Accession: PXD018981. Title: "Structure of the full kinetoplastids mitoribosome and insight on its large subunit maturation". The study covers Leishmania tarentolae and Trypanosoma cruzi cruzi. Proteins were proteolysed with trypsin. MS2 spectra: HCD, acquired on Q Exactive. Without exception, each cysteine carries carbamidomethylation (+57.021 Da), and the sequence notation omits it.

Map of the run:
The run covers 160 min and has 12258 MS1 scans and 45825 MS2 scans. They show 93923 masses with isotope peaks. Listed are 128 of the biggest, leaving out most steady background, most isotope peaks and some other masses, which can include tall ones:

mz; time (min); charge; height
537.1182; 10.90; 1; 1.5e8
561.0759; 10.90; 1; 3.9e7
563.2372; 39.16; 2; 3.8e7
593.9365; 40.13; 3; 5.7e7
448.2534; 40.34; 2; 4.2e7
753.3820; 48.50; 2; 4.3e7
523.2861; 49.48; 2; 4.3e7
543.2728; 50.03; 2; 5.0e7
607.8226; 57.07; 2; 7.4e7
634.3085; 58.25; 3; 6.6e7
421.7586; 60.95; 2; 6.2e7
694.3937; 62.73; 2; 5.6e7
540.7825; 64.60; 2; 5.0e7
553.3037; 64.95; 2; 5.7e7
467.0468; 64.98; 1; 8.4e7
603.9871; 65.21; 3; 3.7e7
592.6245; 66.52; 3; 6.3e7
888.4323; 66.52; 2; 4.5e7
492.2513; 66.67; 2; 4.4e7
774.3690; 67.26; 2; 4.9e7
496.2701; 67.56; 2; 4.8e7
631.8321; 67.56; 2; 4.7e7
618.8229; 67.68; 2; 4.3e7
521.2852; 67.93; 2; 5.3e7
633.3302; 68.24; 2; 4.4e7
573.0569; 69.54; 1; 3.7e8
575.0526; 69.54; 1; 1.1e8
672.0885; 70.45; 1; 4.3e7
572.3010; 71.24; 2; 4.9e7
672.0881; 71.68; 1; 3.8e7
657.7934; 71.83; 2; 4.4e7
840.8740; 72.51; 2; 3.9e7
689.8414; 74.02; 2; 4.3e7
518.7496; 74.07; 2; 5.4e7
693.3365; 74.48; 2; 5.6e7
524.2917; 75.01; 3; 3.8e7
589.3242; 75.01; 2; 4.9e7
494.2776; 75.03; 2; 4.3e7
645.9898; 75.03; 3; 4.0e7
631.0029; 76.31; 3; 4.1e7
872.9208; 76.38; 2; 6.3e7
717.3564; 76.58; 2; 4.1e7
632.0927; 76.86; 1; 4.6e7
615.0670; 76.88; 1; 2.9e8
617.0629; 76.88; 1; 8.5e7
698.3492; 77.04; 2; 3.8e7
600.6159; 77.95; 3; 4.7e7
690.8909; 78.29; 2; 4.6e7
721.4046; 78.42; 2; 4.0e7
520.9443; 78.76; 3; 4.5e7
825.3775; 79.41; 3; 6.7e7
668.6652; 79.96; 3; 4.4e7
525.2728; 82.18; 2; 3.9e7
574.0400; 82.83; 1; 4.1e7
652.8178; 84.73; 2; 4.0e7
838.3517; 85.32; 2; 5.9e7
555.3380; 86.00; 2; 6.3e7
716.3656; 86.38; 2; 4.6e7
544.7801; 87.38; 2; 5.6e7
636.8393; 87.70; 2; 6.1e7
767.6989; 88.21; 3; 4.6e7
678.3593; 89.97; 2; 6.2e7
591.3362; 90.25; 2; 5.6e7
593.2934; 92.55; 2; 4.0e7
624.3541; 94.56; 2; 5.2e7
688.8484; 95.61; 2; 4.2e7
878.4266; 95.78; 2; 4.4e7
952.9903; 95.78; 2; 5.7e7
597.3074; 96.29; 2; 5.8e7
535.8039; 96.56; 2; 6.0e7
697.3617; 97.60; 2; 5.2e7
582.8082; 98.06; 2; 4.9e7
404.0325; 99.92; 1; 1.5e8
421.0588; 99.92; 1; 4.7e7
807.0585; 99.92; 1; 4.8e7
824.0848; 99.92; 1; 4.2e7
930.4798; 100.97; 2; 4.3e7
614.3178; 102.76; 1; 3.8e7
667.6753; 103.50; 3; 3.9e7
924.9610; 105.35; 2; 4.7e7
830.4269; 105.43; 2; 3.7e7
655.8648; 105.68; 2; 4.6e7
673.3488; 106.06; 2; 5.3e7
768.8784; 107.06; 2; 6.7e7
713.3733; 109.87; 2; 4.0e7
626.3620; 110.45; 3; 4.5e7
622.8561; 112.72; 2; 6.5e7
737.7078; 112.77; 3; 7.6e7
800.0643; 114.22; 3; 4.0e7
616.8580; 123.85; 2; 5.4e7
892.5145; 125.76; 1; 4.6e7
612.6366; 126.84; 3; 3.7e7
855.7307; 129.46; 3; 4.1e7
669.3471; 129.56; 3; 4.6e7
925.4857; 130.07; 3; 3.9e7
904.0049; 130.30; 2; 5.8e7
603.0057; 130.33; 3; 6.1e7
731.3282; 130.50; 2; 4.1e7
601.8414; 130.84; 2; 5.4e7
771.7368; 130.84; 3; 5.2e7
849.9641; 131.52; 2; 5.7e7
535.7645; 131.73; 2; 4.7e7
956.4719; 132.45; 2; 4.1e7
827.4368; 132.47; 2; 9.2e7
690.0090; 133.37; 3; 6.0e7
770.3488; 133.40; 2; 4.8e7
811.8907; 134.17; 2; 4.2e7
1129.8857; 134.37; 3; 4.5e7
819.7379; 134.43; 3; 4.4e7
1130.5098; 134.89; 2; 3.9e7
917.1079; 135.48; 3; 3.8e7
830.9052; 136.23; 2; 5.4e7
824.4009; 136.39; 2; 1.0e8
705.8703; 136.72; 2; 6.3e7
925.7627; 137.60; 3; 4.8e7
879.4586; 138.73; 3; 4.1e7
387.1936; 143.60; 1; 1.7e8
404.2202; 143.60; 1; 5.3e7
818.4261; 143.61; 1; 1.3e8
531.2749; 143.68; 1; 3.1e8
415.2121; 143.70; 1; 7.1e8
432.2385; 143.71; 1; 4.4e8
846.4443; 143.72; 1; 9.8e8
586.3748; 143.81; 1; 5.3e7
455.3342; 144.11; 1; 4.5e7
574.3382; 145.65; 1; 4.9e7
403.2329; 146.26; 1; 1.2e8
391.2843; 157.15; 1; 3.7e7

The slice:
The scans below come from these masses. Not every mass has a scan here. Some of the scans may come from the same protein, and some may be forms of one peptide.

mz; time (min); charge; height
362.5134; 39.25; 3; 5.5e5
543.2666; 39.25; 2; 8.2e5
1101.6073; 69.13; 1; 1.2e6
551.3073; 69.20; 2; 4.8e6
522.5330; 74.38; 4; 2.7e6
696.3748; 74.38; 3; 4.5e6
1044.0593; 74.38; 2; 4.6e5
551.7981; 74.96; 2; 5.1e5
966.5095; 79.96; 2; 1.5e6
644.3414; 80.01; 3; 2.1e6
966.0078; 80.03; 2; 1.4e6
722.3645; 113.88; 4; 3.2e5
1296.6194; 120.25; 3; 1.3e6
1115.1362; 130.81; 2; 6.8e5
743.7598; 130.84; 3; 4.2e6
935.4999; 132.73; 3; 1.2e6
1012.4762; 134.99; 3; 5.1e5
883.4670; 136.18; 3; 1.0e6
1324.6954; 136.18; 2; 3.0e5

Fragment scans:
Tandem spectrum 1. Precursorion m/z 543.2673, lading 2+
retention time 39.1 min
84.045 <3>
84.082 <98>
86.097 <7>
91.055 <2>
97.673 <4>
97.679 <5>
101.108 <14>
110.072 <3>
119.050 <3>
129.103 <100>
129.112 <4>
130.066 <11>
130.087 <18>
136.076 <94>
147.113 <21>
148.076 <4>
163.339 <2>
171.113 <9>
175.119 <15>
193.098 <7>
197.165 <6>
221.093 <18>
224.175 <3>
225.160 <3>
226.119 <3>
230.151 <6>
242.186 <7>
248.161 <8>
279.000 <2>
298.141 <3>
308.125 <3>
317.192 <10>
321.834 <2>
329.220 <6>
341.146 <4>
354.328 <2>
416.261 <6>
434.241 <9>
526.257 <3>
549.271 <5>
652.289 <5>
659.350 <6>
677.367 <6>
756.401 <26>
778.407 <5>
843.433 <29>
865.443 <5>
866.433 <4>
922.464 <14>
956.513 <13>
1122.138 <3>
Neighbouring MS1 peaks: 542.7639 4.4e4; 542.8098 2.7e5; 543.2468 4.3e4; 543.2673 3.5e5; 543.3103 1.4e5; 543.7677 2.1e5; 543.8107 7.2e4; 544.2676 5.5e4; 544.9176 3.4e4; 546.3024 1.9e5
Peak labels:
147.113 → y1 +K
248.161 → y2 +T
434.241 → y3 +W
549.271 → y4 +D
677.367 → y5 +K
778.407 → y6 +T
865.443 → y7 +S
922.464 → y8 +G
221.093 → b2 +YG
308.125 → b3 +S
652.289 → b6 +TKD
129.103 → y1-18
130.087 → y1-17
230.151 → y2-18
659.350 → y5-18
193.098 → a2
84.082 → immonium K-17
101.108 → immonium K
136.076 → immonium Y
Rank 1: YGSTKDWTK - high
Protein: G domain-containing protein (LtaPh_2504800, A0A640KJA2)
Probable co-eluting peptide: KLSPQDQLR, charge 2, m/z 542.81; its peaks: y1 175.119, b2 242.186, b3 329.220, y3 416.261, y6 756.401, y7 843.433, y8 956.513

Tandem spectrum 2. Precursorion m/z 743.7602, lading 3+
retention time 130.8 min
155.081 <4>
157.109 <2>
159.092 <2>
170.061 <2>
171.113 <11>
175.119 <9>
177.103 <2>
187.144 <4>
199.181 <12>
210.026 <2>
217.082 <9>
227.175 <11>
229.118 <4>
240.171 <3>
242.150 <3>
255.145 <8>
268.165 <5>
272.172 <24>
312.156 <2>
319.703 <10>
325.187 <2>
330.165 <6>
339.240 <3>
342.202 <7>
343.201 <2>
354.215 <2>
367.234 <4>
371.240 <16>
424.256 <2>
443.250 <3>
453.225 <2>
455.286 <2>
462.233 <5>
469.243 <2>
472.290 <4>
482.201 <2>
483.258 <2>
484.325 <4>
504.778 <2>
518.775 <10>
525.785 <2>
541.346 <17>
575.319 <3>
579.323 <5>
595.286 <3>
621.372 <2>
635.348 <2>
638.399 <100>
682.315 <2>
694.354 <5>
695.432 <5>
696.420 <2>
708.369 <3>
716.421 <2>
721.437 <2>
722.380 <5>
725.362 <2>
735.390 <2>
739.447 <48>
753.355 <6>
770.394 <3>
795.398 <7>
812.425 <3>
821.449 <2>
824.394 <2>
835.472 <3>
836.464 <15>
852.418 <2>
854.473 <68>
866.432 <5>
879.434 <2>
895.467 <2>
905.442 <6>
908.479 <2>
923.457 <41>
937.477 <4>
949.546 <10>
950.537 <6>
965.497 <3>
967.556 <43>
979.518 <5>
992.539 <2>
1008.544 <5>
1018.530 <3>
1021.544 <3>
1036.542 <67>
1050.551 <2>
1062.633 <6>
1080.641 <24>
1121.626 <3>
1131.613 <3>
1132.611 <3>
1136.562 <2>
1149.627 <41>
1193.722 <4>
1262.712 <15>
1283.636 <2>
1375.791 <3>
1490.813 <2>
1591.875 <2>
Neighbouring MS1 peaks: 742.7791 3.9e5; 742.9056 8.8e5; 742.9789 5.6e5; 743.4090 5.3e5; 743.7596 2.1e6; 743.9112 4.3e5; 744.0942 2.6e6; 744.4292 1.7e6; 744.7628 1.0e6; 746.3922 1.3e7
Peak labels:
175.119 → y1 +R
272.172 → y2 +P
371.240 → y3 +V
484.325 → y4 +I
541.346 → y5 +G
638.399 → y6 +P
319.703 → y6^2+
739.447 → y7 +T
854.473 → y8 +D
967.556 → y9 +L
1080.641 → y10 +L
1193.722 → y11 +L
171.113 → b2 +AV
242.150 → b3 +A
343.201 → b4 +T
579.323 → b6 +VH
694.354 → b7 +D
795.398 → b8 +T
923.457 → b9 +Q
462.233 → b9^2+
1036.542 → b10 +L
518.775 → b10^2+
1149.627 → b11 +L
575.319 → b11^2+
1262.712 → b12 +L
1375.791 → b13 +L
1490.813 → b14 +D
1591.875 → b15 +T
157.109 → y1-18
255.145 → y2-17
354.215 → y3-17
621.372 → y6-17
721.437 → y7-18
836.464 → y8-18
949.546 → y9-18
950.537 → y9-17
1062.633 → y10-18
325.187 → b4-18
424.256 → b5-18
905.442 → b9-18
453.225 → b9-18^2+
1018.530 → b10-18
1131.613 → b11-18
895.467 → a9
1008.544 → a10
1121.626 → a11
155.081 → PG internal
199.181 → LL-28 internal
217.082 → DT internal
227.175 → LL internal
229.118 → LD internal
268.165 → PGI internal
312.156 → LDT-18 internal
330.165 → LDT internal
342.202 → LLD internal
367.234 → PGIV internal
443.250 → LLDT internal
455.286 → LLLD internal
482.201 → HDTQ internal
1132.611 → b11-18 isotope
Rank 1: AVATVHDTQLLLLDTPGIVPR - high
Protein: G domain-containing protein (LtaPh_2504800, A0A640KJA2)

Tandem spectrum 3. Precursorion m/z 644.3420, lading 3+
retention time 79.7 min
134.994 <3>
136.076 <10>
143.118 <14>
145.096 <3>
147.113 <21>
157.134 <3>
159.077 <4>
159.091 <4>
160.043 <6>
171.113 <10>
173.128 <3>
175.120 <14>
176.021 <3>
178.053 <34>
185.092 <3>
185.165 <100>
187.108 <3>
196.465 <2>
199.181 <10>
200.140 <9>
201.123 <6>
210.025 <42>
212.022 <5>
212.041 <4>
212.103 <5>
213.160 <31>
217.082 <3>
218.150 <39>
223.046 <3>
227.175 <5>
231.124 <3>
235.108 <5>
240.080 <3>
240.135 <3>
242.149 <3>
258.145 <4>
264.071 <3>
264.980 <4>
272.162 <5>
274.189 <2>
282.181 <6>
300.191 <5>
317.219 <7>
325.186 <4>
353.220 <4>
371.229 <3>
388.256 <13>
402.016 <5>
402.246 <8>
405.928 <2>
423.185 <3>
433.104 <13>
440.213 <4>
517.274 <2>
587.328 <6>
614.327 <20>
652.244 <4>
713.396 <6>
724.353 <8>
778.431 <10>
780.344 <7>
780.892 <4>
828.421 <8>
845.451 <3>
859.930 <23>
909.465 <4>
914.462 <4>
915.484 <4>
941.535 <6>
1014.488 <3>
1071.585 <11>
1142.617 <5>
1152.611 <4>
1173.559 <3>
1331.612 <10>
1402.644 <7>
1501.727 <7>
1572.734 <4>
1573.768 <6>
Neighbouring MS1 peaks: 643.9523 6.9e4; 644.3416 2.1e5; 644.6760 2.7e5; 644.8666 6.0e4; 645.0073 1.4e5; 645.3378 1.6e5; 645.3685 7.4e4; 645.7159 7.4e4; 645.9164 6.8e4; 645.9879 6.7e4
Peak labels:
147.113 → y1 +K
218.150 → y2 +A
317.219 → y3 +V
388.256 → y4 +A
724.353 → y13^2+
780.892 → y14^2+ +L
859.930 → y16^2+ +SA
909.465 → y17^2+ +V
213.160 → b2 +IV
300.191 → b3 +S
371.229 → b4 +A
200.140 → y2-18
201.123 → y2-17
282.181 → b3-18
353.220 → b4-18
185.165 → a2
240.135 → VSA-18 internal
242.149 → AVA internal
258.145 → VSA internal
272.162 → SAL internal
Rank 1: IVSALSENREESIDAVAK - high
Protein: G domain-containing protein (LtaPh_2504800, A0A640KJA2)

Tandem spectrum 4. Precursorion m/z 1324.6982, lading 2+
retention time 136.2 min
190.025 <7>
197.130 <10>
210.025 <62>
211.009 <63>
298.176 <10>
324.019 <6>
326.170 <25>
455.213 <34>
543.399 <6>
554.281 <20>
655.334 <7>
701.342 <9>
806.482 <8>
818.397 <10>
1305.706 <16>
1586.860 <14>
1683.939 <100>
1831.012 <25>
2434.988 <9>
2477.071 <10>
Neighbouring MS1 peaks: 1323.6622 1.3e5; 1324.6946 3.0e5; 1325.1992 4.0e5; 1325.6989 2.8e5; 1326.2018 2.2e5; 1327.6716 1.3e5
Peak labels:
1305.706 → y15
1683.939 → y19
1831.012 → y20 +F
818.397 → b7
298.176 → TPV internal
326.170 → PVE internal
455.213 → PVEE internal
554.281 → PVEEV internal
Rank 1: YTPVEEVFPPLAGATVVSGLSSSAAAK - low
Protein: G domain-containing protein (LtaPh_2504800, A0A640KJA2), if the peptide is right

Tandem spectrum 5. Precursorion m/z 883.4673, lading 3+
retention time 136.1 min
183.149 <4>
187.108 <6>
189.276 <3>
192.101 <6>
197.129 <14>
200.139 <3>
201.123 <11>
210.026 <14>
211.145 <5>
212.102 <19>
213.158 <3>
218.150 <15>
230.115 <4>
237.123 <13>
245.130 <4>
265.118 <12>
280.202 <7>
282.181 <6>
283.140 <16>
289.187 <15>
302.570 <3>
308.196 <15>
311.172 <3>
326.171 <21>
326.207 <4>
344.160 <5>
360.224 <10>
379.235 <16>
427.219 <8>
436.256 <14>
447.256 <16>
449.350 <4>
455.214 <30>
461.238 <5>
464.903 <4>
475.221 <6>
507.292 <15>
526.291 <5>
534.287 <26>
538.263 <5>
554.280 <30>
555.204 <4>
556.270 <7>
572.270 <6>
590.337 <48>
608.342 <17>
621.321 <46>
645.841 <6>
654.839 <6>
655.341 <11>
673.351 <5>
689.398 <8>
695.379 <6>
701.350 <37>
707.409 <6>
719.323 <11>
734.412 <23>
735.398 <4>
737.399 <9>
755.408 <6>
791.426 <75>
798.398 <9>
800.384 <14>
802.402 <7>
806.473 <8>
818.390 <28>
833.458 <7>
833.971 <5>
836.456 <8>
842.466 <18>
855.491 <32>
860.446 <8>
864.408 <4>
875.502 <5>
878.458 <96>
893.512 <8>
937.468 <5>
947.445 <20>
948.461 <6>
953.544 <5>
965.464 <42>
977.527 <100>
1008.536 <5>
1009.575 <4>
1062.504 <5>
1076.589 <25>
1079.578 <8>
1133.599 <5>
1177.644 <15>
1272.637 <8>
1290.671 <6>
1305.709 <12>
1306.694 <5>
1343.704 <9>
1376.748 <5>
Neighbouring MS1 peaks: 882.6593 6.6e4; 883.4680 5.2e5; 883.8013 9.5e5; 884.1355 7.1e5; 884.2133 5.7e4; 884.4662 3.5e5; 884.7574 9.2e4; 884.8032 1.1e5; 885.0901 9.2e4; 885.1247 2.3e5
Peak labels:
218.150 → y2 +AK
289.187 → y3 +A
360.224 → y4 +A
447.256 → y5 +S
534.287 → y6 +S
621.321 → y7 +S
734.412 → y8 +L
791.426 → y9 +G
878.458 → y10 +S
977.527 → y11 +V
1076.589 → y12 +V
1177.644 → y13 +T
1305.709 → y15 +GA
1376.748 → y16 +A
842.466 → y19^2+ +PPL
265.118 → b2 +YT
461.238 → b4 +PV
719.323 → b6 +EE
818.390 → b7 +V
965.464 → b8 +F
1062.504 → b9 +P
1272.637 → b11 +PL
200.139 → y2-18
201.123 → y2-17
860.446 → y10-18
833.458 → y19-18^2+
344.160 → b3-18
572.270 → b5-18
800.384 → b7-18
947.445 → b8-18
237.123 → a2
937.468 → a8
183.149 → PL-28 internal
187.108 → VS internal
197.129 → PV internal
211.145 → PL internal
212.102 → GAT-18 internal
230.115 → GAT internal
245.130 → FP internal
282.181 → PLA internal
308.196 → PPL internal
326.171 → PVE internal
379.235 → PPLA internal
427.219 → TPVE internal
436.256 → PPLAG internal
455.214 → PVEE internal
507.292 → PPLAGA internal
554.280 → PVEEV internal
701.350 → PVEEVF internal
Rank 1: YTPVEEVFPPLAGATVVSGLSSSAAAK - high
Protein: G domain-containing protein (LtaPh_2504800, A0A640KJA2)

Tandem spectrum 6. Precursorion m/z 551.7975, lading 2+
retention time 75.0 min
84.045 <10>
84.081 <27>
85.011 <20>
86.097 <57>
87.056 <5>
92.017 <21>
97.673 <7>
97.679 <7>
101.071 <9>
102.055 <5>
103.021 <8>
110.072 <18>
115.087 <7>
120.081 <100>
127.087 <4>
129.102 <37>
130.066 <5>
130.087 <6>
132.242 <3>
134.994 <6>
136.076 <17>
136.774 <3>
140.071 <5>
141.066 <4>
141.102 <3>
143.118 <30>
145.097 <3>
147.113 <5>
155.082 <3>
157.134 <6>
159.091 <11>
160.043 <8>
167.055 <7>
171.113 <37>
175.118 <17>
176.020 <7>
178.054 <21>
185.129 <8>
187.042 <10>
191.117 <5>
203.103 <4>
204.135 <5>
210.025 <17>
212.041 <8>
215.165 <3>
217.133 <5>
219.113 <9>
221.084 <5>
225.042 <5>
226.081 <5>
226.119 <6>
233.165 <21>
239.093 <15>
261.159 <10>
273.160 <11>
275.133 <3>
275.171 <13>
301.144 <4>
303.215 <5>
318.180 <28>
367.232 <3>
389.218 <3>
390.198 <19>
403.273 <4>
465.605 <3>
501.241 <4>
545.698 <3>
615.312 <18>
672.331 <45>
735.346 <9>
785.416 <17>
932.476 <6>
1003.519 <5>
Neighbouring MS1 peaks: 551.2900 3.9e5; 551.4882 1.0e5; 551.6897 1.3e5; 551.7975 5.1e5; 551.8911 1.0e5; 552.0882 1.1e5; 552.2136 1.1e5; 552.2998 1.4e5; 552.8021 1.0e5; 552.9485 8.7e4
Peak labels:
147.113 → y1 +K
204.135 → y2 +G
275.171 → y3 +A
390.198 → y4 +N[Deamidated]
615.312 → y6 +PQ
672.331 → y7 +G
785.416 → y8 +L
932.476 → y9 +F
1003.519 → y10 +A
171.113 → b2 +VA
318.180 → b3 +F
129.102 → y1-18
130.087 → y1-17
143.118 → a2
127.087 → GP-28 internal
155.082 → GP internal
191.117 → AF-28 internal
219.113 → AF internal
226.119 → PQ internal
233.165 → FL-28 internal
261.159 → FL internal
389.218 → AFLG internal
84.045 → immonium Q-17
84.081 → immonium K-17
86.097 → immonium L/I
101.071 → immonium Q
120.081 → immonium F
Rank 1: VAFLGPQN[Deamidated]AGK - high
Protein: G domain-containing protein (LtaPh_2504800, A0A640KJA2)

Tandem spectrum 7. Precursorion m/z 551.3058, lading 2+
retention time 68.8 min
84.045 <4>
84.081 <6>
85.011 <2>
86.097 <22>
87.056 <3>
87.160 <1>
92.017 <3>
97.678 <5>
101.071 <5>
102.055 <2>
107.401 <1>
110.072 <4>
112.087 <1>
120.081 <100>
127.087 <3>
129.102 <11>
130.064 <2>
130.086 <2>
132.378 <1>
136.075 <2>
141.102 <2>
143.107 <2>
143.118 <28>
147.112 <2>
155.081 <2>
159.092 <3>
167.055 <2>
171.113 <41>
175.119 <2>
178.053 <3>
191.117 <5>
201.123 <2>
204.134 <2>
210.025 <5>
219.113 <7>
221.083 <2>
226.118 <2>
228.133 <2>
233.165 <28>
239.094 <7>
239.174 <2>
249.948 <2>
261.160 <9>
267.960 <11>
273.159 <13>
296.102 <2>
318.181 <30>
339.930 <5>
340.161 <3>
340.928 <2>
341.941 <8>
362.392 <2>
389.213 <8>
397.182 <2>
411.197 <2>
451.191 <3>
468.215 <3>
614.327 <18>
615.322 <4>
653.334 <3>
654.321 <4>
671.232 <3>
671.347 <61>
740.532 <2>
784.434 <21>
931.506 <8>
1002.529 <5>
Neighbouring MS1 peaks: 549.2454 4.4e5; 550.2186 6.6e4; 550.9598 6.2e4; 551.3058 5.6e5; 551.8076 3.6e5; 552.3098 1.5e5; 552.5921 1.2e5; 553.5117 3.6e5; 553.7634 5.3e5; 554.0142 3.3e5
Against scan 6, this peptide measures about 0.98 Da lighter. Shared peaks include scan 6's b2, b3, y1 and y2. Shifted by that mass: that scan's y4 to 389.213, y6 to 614.327, y7 to 671.347, y8 to 784.434, y9 to 931.506.
Peak labels:
147.112 → y1 +K
204.134 → y2 +G
389.213 → y4 +NA
614.327 → y6 +PQ
671.347 → y7 +G
784.434 → y8 +L
931.506 → y9 +F
1002.529 → y10 +A
171.113 → b2 +VA
318.181 → b3 +F
129.102 → y1-18
130.086 → y1-17
654.321 → y7-17
143.118 → a2
127.087 → GP-28 internal
155.081 → GP internal
191.117 → AF-28 internal
219.113 → AF internal
226.118 → PQ internal
233.165 → FL-28 internal
261.160 → FL internal
340.161 → PQN internal
397.182 → GPQN internal
411.197 → PQNA internal
84.045 → immonium Q-17
84.081 → immonium K-17
86.097 → immonium L/I
87.056 → immonium N
101.071 → immonium Q
120.081 → immonium F
Rank 1: VAFLGPQNAGK - high
Protein: G domain-containing protein (LtaPh_2504800, A0A640KJA2)

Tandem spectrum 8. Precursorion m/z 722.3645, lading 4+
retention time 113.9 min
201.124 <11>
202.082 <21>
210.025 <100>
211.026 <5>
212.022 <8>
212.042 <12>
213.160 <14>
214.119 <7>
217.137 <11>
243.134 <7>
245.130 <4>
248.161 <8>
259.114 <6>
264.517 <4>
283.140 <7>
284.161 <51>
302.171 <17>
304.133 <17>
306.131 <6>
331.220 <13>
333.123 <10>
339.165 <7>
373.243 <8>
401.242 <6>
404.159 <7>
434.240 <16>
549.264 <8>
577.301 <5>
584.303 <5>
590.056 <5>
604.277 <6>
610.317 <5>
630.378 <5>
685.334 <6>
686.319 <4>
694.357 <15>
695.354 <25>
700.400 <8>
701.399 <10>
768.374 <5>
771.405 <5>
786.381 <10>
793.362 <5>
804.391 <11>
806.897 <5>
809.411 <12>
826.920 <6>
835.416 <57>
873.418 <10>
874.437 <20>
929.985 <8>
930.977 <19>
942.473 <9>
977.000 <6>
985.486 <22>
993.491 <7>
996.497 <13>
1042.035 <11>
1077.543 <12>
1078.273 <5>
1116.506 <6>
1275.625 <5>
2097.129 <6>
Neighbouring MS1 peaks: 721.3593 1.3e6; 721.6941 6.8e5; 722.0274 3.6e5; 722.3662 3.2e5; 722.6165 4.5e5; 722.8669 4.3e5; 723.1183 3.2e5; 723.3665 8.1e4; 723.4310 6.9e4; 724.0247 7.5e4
Against scan 1, the neutral mass is about 1800.91 Da heavier. The peaks in common include that scan's y2, y3 and y4.
Peak labels:
248.161 → y2 +TK
434.240 → y3 +W
549.264 → y4 +D
806.897 → y14^2+
835.416 → y15^2+ +G
985.486 → y18^2+ +SNV
1042.035 → y19^2+ +L
1077.543 → y20^2+ +A
302.171 → b3 +TSL
401.242 → b4 +V
804.391 → b8
826.920 → y15-17^2+
284.161 → b3-18
584.303 → b6-18
786.381 → b8-18
373.243 → a4
333.123 → NSM internal
404.159 → NSMA internal
Rank 1: TSLVNSMALSNVGAVSNRYGSTKDWTK - fairly high
Protein: G domain-containing protein (LtaPh_2504800, A0A640KJA2)

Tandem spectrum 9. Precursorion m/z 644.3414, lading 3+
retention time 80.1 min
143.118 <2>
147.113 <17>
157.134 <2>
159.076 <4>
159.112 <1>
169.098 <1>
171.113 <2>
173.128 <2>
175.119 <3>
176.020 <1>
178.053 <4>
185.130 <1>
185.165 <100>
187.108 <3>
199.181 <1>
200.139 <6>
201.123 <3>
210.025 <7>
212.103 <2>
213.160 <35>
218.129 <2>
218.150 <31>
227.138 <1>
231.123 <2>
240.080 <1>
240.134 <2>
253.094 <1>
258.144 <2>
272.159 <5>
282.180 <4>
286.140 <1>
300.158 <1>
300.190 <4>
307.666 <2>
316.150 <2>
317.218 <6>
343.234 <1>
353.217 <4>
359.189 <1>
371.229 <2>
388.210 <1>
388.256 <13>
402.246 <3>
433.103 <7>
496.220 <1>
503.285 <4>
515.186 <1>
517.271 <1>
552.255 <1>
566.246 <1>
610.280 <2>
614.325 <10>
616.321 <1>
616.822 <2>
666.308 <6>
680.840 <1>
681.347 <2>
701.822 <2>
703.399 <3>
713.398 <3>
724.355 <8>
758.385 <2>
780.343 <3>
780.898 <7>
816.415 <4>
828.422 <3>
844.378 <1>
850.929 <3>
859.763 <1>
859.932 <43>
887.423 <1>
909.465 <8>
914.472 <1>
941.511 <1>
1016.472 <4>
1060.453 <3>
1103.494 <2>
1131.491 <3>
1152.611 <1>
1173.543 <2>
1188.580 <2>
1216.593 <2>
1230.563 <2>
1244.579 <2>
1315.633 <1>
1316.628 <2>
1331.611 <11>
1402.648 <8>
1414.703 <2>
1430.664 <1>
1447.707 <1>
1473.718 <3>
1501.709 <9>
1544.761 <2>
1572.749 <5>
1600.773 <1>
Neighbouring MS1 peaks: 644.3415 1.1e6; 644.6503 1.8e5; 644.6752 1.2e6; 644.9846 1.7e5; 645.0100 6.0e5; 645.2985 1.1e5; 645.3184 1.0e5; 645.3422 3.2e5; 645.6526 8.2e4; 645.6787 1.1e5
Same precursor as scan 3 and at about the same time. Recurring here: scan 3's y1, y2, y3, y4, y13^2+, y14^2+, y16^2+ and y17^2+.
Peak labels:
147.113 → y1 +K
218.150 → y2 +A
317.218 → y3 +V
159.112 → y3^2+
388.256 → y4 +A
503.285 → y5 +D
703.399 → y7 +SI
616.321 → y11^2+
680.840 → y12^2+ +E
1447.707 → y13 +S
724.355 → y13^2+
780.898 → y14^2+ +L
816.415 → y15^2+ +A
859.932 → y16^2+ +S
909.465 → y17^2+ +V
213.160 → b2 +IV
300.190 → b3 +S
371.229 → b4 +A
200.139 → y2-18
201.123 → y2-17
1430.664 → y13-17
850.929 → y16-18^2+
282.180 → b3-18
353.217 → b4-18
185.165 → a2
343.234 → a4
143.118 → AV-28 internal
157.134 → AL-28 internal
159.076 → SA internal
169.098 → VS-18 internal
171.113 → AV internal
185.130 → AL internal
187.108 → VS internal
240.134 → VSA-18 internal
258.144 → VSA internal
272.159 → SAL internal
286.140 → DAV internal
300.158 → IDA internal
316.150 → SID internal
616.822 → y11^2+ isotope
681.347 → y12^2+ isotope
Rank 1: IVSALSENREESIDAVAK - high
Protein: G domain-containing protein (LtaPh_2504800, A0A640KJA2)
Probable co-eluting peptide: KHFDHDPNLDVPDLNR, charge 3, m/z 644.65; its peaks: y1 175.119, y3 402.246, y4 517.271, y5 614.325, y6 713.398, b6 780.343, y7 828.422, y8 941.511

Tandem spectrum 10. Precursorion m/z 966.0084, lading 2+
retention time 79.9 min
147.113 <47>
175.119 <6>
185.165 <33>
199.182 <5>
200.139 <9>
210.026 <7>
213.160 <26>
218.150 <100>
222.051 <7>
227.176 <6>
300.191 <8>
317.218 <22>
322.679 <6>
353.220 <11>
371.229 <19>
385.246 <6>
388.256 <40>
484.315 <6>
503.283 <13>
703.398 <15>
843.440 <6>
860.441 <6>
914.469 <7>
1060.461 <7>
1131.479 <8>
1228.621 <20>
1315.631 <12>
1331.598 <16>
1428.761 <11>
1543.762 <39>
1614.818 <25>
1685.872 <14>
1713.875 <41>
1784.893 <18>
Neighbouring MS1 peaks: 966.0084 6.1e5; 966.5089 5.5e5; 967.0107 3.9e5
The same neutral mass as scan 9, at another charge and at about the same time. The peaks in common include that scan's b3, b4, y1, y2, y3, y4, y5 and y7.
Peak labels:
147.113 → y1 +K
218.150 → y2 +A
317.218 → y3 +V
388.256 → y4 +A
503.283 → y5 +D
703.398 → y7 +SI
213.160 → b2 +IV
300.191 → b3 +S
371.229 → b4 +A
484.315 → b5 +L
1228.621 → b11
1543.762 → b14 +SID
1614.818 → b15 +A
1713.875 → b16 +V
1784.893 → b17 +A
200.139 → y2-18
353.220 → b4-18
185.165 → a2
1685.872 → a16
Rank 1: IVSALSENREESIDAVAK - high
Protein: G domain-containing protein (LtaPh_2504800, A0A640KJA2)

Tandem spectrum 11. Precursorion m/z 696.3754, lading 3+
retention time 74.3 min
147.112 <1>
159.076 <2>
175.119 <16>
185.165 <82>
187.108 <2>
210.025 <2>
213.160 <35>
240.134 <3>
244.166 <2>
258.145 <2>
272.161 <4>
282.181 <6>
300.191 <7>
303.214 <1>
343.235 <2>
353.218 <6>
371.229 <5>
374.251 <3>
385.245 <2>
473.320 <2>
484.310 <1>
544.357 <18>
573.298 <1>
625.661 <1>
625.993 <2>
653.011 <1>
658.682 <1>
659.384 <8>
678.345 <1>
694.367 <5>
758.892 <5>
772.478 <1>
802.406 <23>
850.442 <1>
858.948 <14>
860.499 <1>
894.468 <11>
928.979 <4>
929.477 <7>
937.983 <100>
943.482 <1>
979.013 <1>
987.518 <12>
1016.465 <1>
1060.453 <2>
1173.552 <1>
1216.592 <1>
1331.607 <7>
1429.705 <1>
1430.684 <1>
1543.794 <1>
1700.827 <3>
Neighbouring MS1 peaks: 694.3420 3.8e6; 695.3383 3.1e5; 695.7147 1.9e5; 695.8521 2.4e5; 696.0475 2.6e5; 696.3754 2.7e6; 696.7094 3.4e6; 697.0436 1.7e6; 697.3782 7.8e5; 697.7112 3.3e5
Relative to scan 3, this peptide measures about 156.10 Da heavier. Shared peaks include scan 3's b2, b3 and b4. Moved by the same mass, divided by the ion's charge: scan 3's y1 to 303.214 (y2 here), y2 to 374.251 (y3 here), y3 to 473.320 (y4 here), y4 to 544.357 (y5 here), y13^2+ to 802.406 (y14^2+ here).
Peak labels:
175.119 → y1 +R
303.214 → y2 +K
374.251 → y3 +A
473.320 → y4 +V
544.357 → y5 +A
659.384 → y6 +D
694.367 → y12^2+
758.892 → y13^2+ +E
802.406 → y14^2+ +S
858.948 → y15^2+ +L
894.468 → y16^2+ +A
937.983 → y17^2+ +S
625.661 → y17^3+
987.518 → y18^2+ +V
658.682 → y18^3+
213.160 → b2 +IV
300.191 → b3 +S
371.229 → b4 +A
484.310 → b5 +L
850.442 → y15-17^2+
928.979 → y17-18^2+
929.477 → y17-17^2+
979.013 → y18-17^2+
282.181 → b3-18
353.218 → b4-18
185.165 → a2
343.235 → a4
159.076 → SA internal
187.108 → VS internal
240.134 → VSA-18 internal
258.145 → VSA internal
272.161 → SAL internal
625.993 → y17^3+ isotope
Rank 1: IVSALSENREESIDAVAKR - high
Protein: G domain-containing protein (LtaPh_2504800, A0A640KJA2)

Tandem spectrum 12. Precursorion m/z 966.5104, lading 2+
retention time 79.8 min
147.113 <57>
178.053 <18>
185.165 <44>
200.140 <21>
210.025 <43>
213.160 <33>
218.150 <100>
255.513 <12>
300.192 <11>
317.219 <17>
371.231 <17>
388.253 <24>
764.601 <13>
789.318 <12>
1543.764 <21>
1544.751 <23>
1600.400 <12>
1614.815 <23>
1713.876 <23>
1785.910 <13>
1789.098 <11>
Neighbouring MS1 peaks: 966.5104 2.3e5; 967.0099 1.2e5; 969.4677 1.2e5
Peak labels:
147.113 → y1 +K
218.150 → y2 +A
317.219 → y3 +V
388.253 → y4 +A
213.160 → b2 +IV
300.192 → b3 +S
371.231 → b4 +A
1543.764 → b14
1614.815 → b15 +A
1713.876 → b16 +V
200.140 → y2-18
185.165 → a2
Rank 1: IVSALSENREESIDAVAK with an M+1 precursor - fairly high
Protein: G domain-containing protein (LtaPh_2504800, A0A640KJA2)

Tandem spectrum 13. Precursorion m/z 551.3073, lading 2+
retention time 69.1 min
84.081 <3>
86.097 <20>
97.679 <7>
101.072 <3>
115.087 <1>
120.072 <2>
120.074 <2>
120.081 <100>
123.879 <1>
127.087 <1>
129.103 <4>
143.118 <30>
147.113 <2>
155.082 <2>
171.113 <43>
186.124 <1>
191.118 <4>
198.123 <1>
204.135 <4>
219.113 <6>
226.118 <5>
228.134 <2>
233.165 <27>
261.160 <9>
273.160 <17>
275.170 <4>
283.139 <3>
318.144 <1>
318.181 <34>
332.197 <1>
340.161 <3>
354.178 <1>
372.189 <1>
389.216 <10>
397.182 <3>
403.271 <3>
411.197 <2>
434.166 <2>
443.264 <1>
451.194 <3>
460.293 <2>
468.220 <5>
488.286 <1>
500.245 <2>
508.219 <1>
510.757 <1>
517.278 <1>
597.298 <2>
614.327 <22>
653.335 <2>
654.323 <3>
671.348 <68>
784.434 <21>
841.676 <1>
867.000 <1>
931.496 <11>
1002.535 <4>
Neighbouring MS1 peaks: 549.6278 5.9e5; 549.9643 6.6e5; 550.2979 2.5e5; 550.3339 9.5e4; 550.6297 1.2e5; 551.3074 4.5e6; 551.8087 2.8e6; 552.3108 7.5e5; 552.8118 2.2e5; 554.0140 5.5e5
Same precursor as scan 7 and at about the same time. Recurring here: that scan's y1, y2, y4, y6, y7, y8, y9 and y10.
Peak labels:
147.113 → y1 +K
204.135 → y2 +G
275.170 → y3 +A
389.216 → y4 +N
517.278 → y5 +Q
614.327 → y6 +P
671.348 → y7 +G
784.434 → y8 +L
931.496 → y9 +F
1002.535 → y10 +A
171.113 → b2 +VA
318.181 → b3 +F
488.286 → b5 +LG
129.103 → y1-18
186.124 → y2-18
372.189 → y4-17
500.245 → y5-17
597.298 → y6-17
654.323 → y7-17
143.118 → a2
460.293 → a5
127.087 → GP-28 internal
155.082 → GP internal
191.118 → AF-28 internal
198.123 → PQ-28 internal
219.113 → AF internal
226.118 → PQ internal
233.165 → FL-28 internal
261.160 → FL internal
283.139 → GPQ internal
332.197 → AFL internal
340.161 → PQN internal
397.182 → GPQN internal
411.197 → PQNA internal
468.220 → PQNAG internal
84.081 → immonium K-17
86.097 → immonium L/I
101.072 → immonium Q
120.081 → immonium F
Rank 1: VAFLGPQNAGK - high
Protein: G domain-containing protein (LtaPh_2504800, A0A640KJA2)

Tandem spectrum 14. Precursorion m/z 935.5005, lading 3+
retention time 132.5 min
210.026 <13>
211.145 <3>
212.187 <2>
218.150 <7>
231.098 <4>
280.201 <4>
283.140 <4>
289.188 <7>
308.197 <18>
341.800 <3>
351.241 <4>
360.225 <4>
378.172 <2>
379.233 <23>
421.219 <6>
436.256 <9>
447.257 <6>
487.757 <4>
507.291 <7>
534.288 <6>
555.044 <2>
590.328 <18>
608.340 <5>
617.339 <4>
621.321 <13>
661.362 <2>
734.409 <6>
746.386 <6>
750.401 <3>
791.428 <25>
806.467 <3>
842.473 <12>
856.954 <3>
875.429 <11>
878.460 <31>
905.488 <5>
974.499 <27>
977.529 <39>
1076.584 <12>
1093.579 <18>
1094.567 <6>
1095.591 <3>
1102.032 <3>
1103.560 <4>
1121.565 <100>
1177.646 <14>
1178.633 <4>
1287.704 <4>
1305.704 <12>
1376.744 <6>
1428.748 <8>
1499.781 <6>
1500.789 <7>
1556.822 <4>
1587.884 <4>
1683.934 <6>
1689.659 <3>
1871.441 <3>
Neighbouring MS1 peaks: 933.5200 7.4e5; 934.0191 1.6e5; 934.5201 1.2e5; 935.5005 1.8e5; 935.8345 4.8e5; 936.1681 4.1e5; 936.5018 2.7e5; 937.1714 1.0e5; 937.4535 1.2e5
Against scan 5, this peptide measures about 156.10 Da heavier. Recurring here: scan 5's y8, y9, y10, y11, y13, y15, y16 and y19^2+. Shifted by that mass: that scan's b2 to 421.219 (b3 here), b4 to 617.339 (b5 here), b6 to 875.429 (b7 here), b7 to 974.499 (b8 here), b8 to 1121.565 (b9 here).
Peak labels:
218.150 → y2 +AK
289.188 → y3 +A
360.225 → y4 +A
447.257 → y5 +S
534.288 → y6 +S
621.321 → y7 +S
734.409 → y8 +L
791.428 → y9 +G
878.460 → y10 +S
977.529 → y11 +V
1177.646 → y13 +TV
1305.704 → y15 +GA
1376.744 → y16 +A
1683.934 → y19 +PPL
842.473 → y19^2+
421.219 → b3 +RYT
617.339 → b5 +PV
746.386 → b6 +E
875.429 → b7 +E
974.499 → b8 +V
487.757 → b8^2+
1121.565 → b9 +F
1428.748 → b12 +PPL
1499.781 → b13 +A
750.401 → b13^2+
1556.822 → b14 +G
1287.704 → y15-18
1103.560 → b9-18
905.488 → b17-18^2+
211.145 → PL internal
308.197 → PPL internal
379.233 → PPLA internal
436.256 → PPLAG internal
507.291 → PPLAGA internal
1500.789 → b13 isotope
Rank 1: RYTPVEEVFPPLAGATVVSGLSSSAAAK - high
Protein: G domain-containing protein (LtaPh_2504800, A0A640KJA2)

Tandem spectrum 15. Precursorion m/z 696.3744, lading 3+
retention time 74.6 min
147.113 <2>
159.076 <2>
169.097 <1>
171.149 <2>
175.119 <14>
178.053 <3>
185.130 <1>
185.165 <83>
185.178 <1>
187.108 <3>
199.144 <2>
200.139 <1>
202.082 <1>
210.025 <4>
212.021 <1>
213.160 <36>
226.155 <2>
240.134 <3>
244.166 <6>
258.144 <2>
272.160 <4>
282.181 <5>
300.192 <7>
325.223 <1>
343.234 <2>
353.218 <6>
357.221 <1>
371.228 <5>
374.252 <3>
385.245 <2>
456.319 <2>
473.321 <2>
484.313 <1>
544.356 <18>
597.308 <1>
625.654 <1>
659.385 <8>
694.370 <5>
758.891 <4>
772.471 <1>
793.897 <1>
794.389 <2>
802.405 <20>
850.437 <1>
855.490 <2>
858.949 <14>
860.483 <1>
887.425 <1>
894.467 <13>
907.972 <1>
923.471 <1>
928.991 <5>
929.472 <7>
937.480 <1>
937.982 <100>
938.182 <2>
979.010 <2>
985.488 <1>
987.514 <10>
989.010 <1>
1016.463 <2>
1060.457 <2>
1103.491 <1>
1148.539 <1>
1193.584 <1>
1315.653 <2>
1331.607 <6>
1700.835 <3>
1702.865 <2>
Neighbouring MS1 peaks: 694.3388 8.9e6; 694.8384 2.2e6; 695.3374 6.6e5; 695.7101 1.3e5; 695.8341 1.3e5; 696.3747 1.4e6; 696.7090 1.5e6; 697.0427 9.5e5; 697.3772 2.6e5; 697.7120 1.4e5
The same precursor as scan 11 and at about the same time. Recurring here: that scan's y12^2+, y13^2+, y14^2+, y15^2+, y16^2+, y17^2+, y17^3+ and y18^2+.
Peak labels:
175.119 → y1 +R
374.252 → y3 +AK
473.321 → y4 +V
544.356 → y5 +A
659.385 → y6 +D
772.471 → y7 +I
694.370 → y12^2+
758.891 → y13^2+ +E
802.405 → y14^2+ +S
858.949 → y15^2+ +L
894.467 → y16^2+ +A
937.982 → y17^2+ +S
625.654 → y17^3+
987.514 → y18^2+ +V
213.160 → b2 +IV
300.192 → b3 +S
371.228 → b4 +A
484.313 → b5 +L
1315.653 → b12
357.221 → y3-17
793.897 → y14-17^2+
850.437 → y15-17^2+
929.472 → y17-17^2+
979.010 → y18-17^2+
282.181 → b3-18
353.218 → b4-18
185.165 → a2
343.234 → a4
456.319 → a5
159.076 → SA internal
169.097 → VS-18 internal
185.130 → AL internal
187.108 → VS internal
200.139 → AK internal
240.134 → VSA-18 internal
258.144 → VSA internal
272.160 → SAL internal
Rank 1: IVSALSENREESIDAVAKR - high
Protein: G domain-containing protein (LtaPh_2504800, A0A640KJA2)

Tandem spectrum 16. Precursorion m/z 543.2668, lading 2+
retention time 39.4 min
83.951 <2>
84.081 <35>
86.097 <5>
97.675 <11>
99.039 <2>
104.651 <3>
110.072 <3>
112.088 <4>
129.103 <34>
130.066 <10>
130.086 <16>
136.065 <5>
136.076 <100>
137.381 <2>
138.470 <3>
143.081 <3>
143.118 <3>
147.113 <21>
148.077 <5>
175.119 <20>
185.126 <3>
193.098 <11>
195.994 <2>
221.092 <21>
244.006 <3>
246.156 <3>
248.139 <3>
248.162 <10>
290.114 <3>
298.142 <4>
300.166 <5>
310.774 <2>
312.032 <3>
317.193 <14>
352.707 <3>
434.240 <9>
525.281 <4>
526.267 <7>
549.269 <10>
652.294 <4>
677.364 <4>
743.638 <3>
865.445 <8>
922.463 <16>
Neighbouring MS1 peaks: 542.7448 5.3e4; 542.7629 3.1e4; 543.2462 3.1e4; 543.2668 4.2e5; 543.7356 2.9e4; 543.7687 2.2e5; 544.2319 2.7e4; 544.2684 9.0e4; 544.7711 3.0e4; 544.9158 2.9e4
Same precursor as scan 1 and at about the same time. Shared peaks include that scan's b6, y1, y2, y3, y4, y5, y7 and y8.
Peak labels:
147.113 → y1 +K
248.162 → y2 +T
434.240 → y3 +W
549.269 → y4 +D
677.364 → y5 +K
865.445 → y7 +ST
922.463 → y8 +G
221.092 → b2 +YG
652.294 → b6
129.103 → y1-18
130.086 → y1-17
290.114 → b3-18
193.098 → a2
84.081 → immonium K-17
136.076 → immonium Y
Rank 1: YGSTKDWTK - high
Protein: G domain-containing protein (LtaPh_2504800, A0A640KJA2)

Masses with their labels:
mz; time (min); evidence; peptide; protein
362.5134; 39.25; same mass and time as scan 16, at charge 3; YGSTKDWTK; G domain-containing protein (A0A640KJA2)
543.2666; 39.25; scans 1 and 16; YGSTKDWTK; G domain-containing protein (A0A640KJA2)
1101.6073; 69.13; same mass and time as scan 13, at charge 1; VAFLGPQNAGK; G domain-containing protein (A0A640KJA2)
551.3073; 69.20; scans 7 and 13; VAFLGPQNAGK; G domain-containing protein (A0A640KJA2)
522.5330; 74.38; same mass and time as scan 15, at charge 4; IVSALSENREESIDAVAKR; G domain-containing protein (A0A640KJA2)
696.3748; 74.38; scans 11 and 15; IVSALSENREESIDAVAKR; G domain-containing protein (A0A640KJA2)
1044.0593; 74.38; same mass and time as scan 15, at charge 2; IVSALSENREESIDAVAKR; G domain-containing protein (A0A640KJA2)
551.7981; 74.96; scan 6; VAFLGPQN[Deamidated]AGK; G domain-containing protein (A0A640KJA2)
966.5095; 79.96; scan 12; IVSALSENREESIDAVAK with an M+1 precursor; G domain-containing protein (A0A640KJA2)
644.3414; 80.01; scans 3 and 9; IVSALSENREESIDAVAK; G domain-containing protein (A0A640KJA2)
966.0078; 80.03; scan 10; IVSALSENREESIDAVAK; G domain-containing protein (A0A640KJA2)
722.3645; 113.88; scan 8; TSLVNSMALSNVGAVSNRYGSTKDWTK; G domain-containing protein (A0A640KJA2)
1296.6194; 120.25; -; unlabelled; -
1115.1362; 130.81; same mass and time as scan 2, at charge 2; AVATVHDTQLLLLDTPGIVPR; G domain-containing protein (A0A640KJA2)
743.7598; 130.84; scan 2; AVATVHDTQLLLLDTPGIVPR; G domain-containing protein (A0A640KJA2)
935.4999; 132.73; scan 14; RYTPVEEVFPPLAGATVVSGLSSSAAAK; G domain-containing protein (A0A640KJA2)
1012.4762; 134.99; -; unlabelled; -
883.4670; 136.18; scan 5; YTPVEEVFPPLAGATVVSGLSSSAAAK; G domain-containing protein (A0A640KJA2)
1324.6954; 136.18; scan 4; YTPVEEVFPPLAGATVVSGLSSSAAAK (uncertain); G domain-containing protein (A0A640KJA2), if the peptide is right

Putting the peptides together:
- Scans 1, 2, 3, 5, 6, 7, 8, 9, 10, 11, 12, 13, 14, 15 and 16: 8 peptides of G domain-containing protein (LtaPh_2504800, A0A640KJA2). These scans cover residues 22-40, 49-76 and 93-151 of its 381 residues. Scan 4 may belong here too.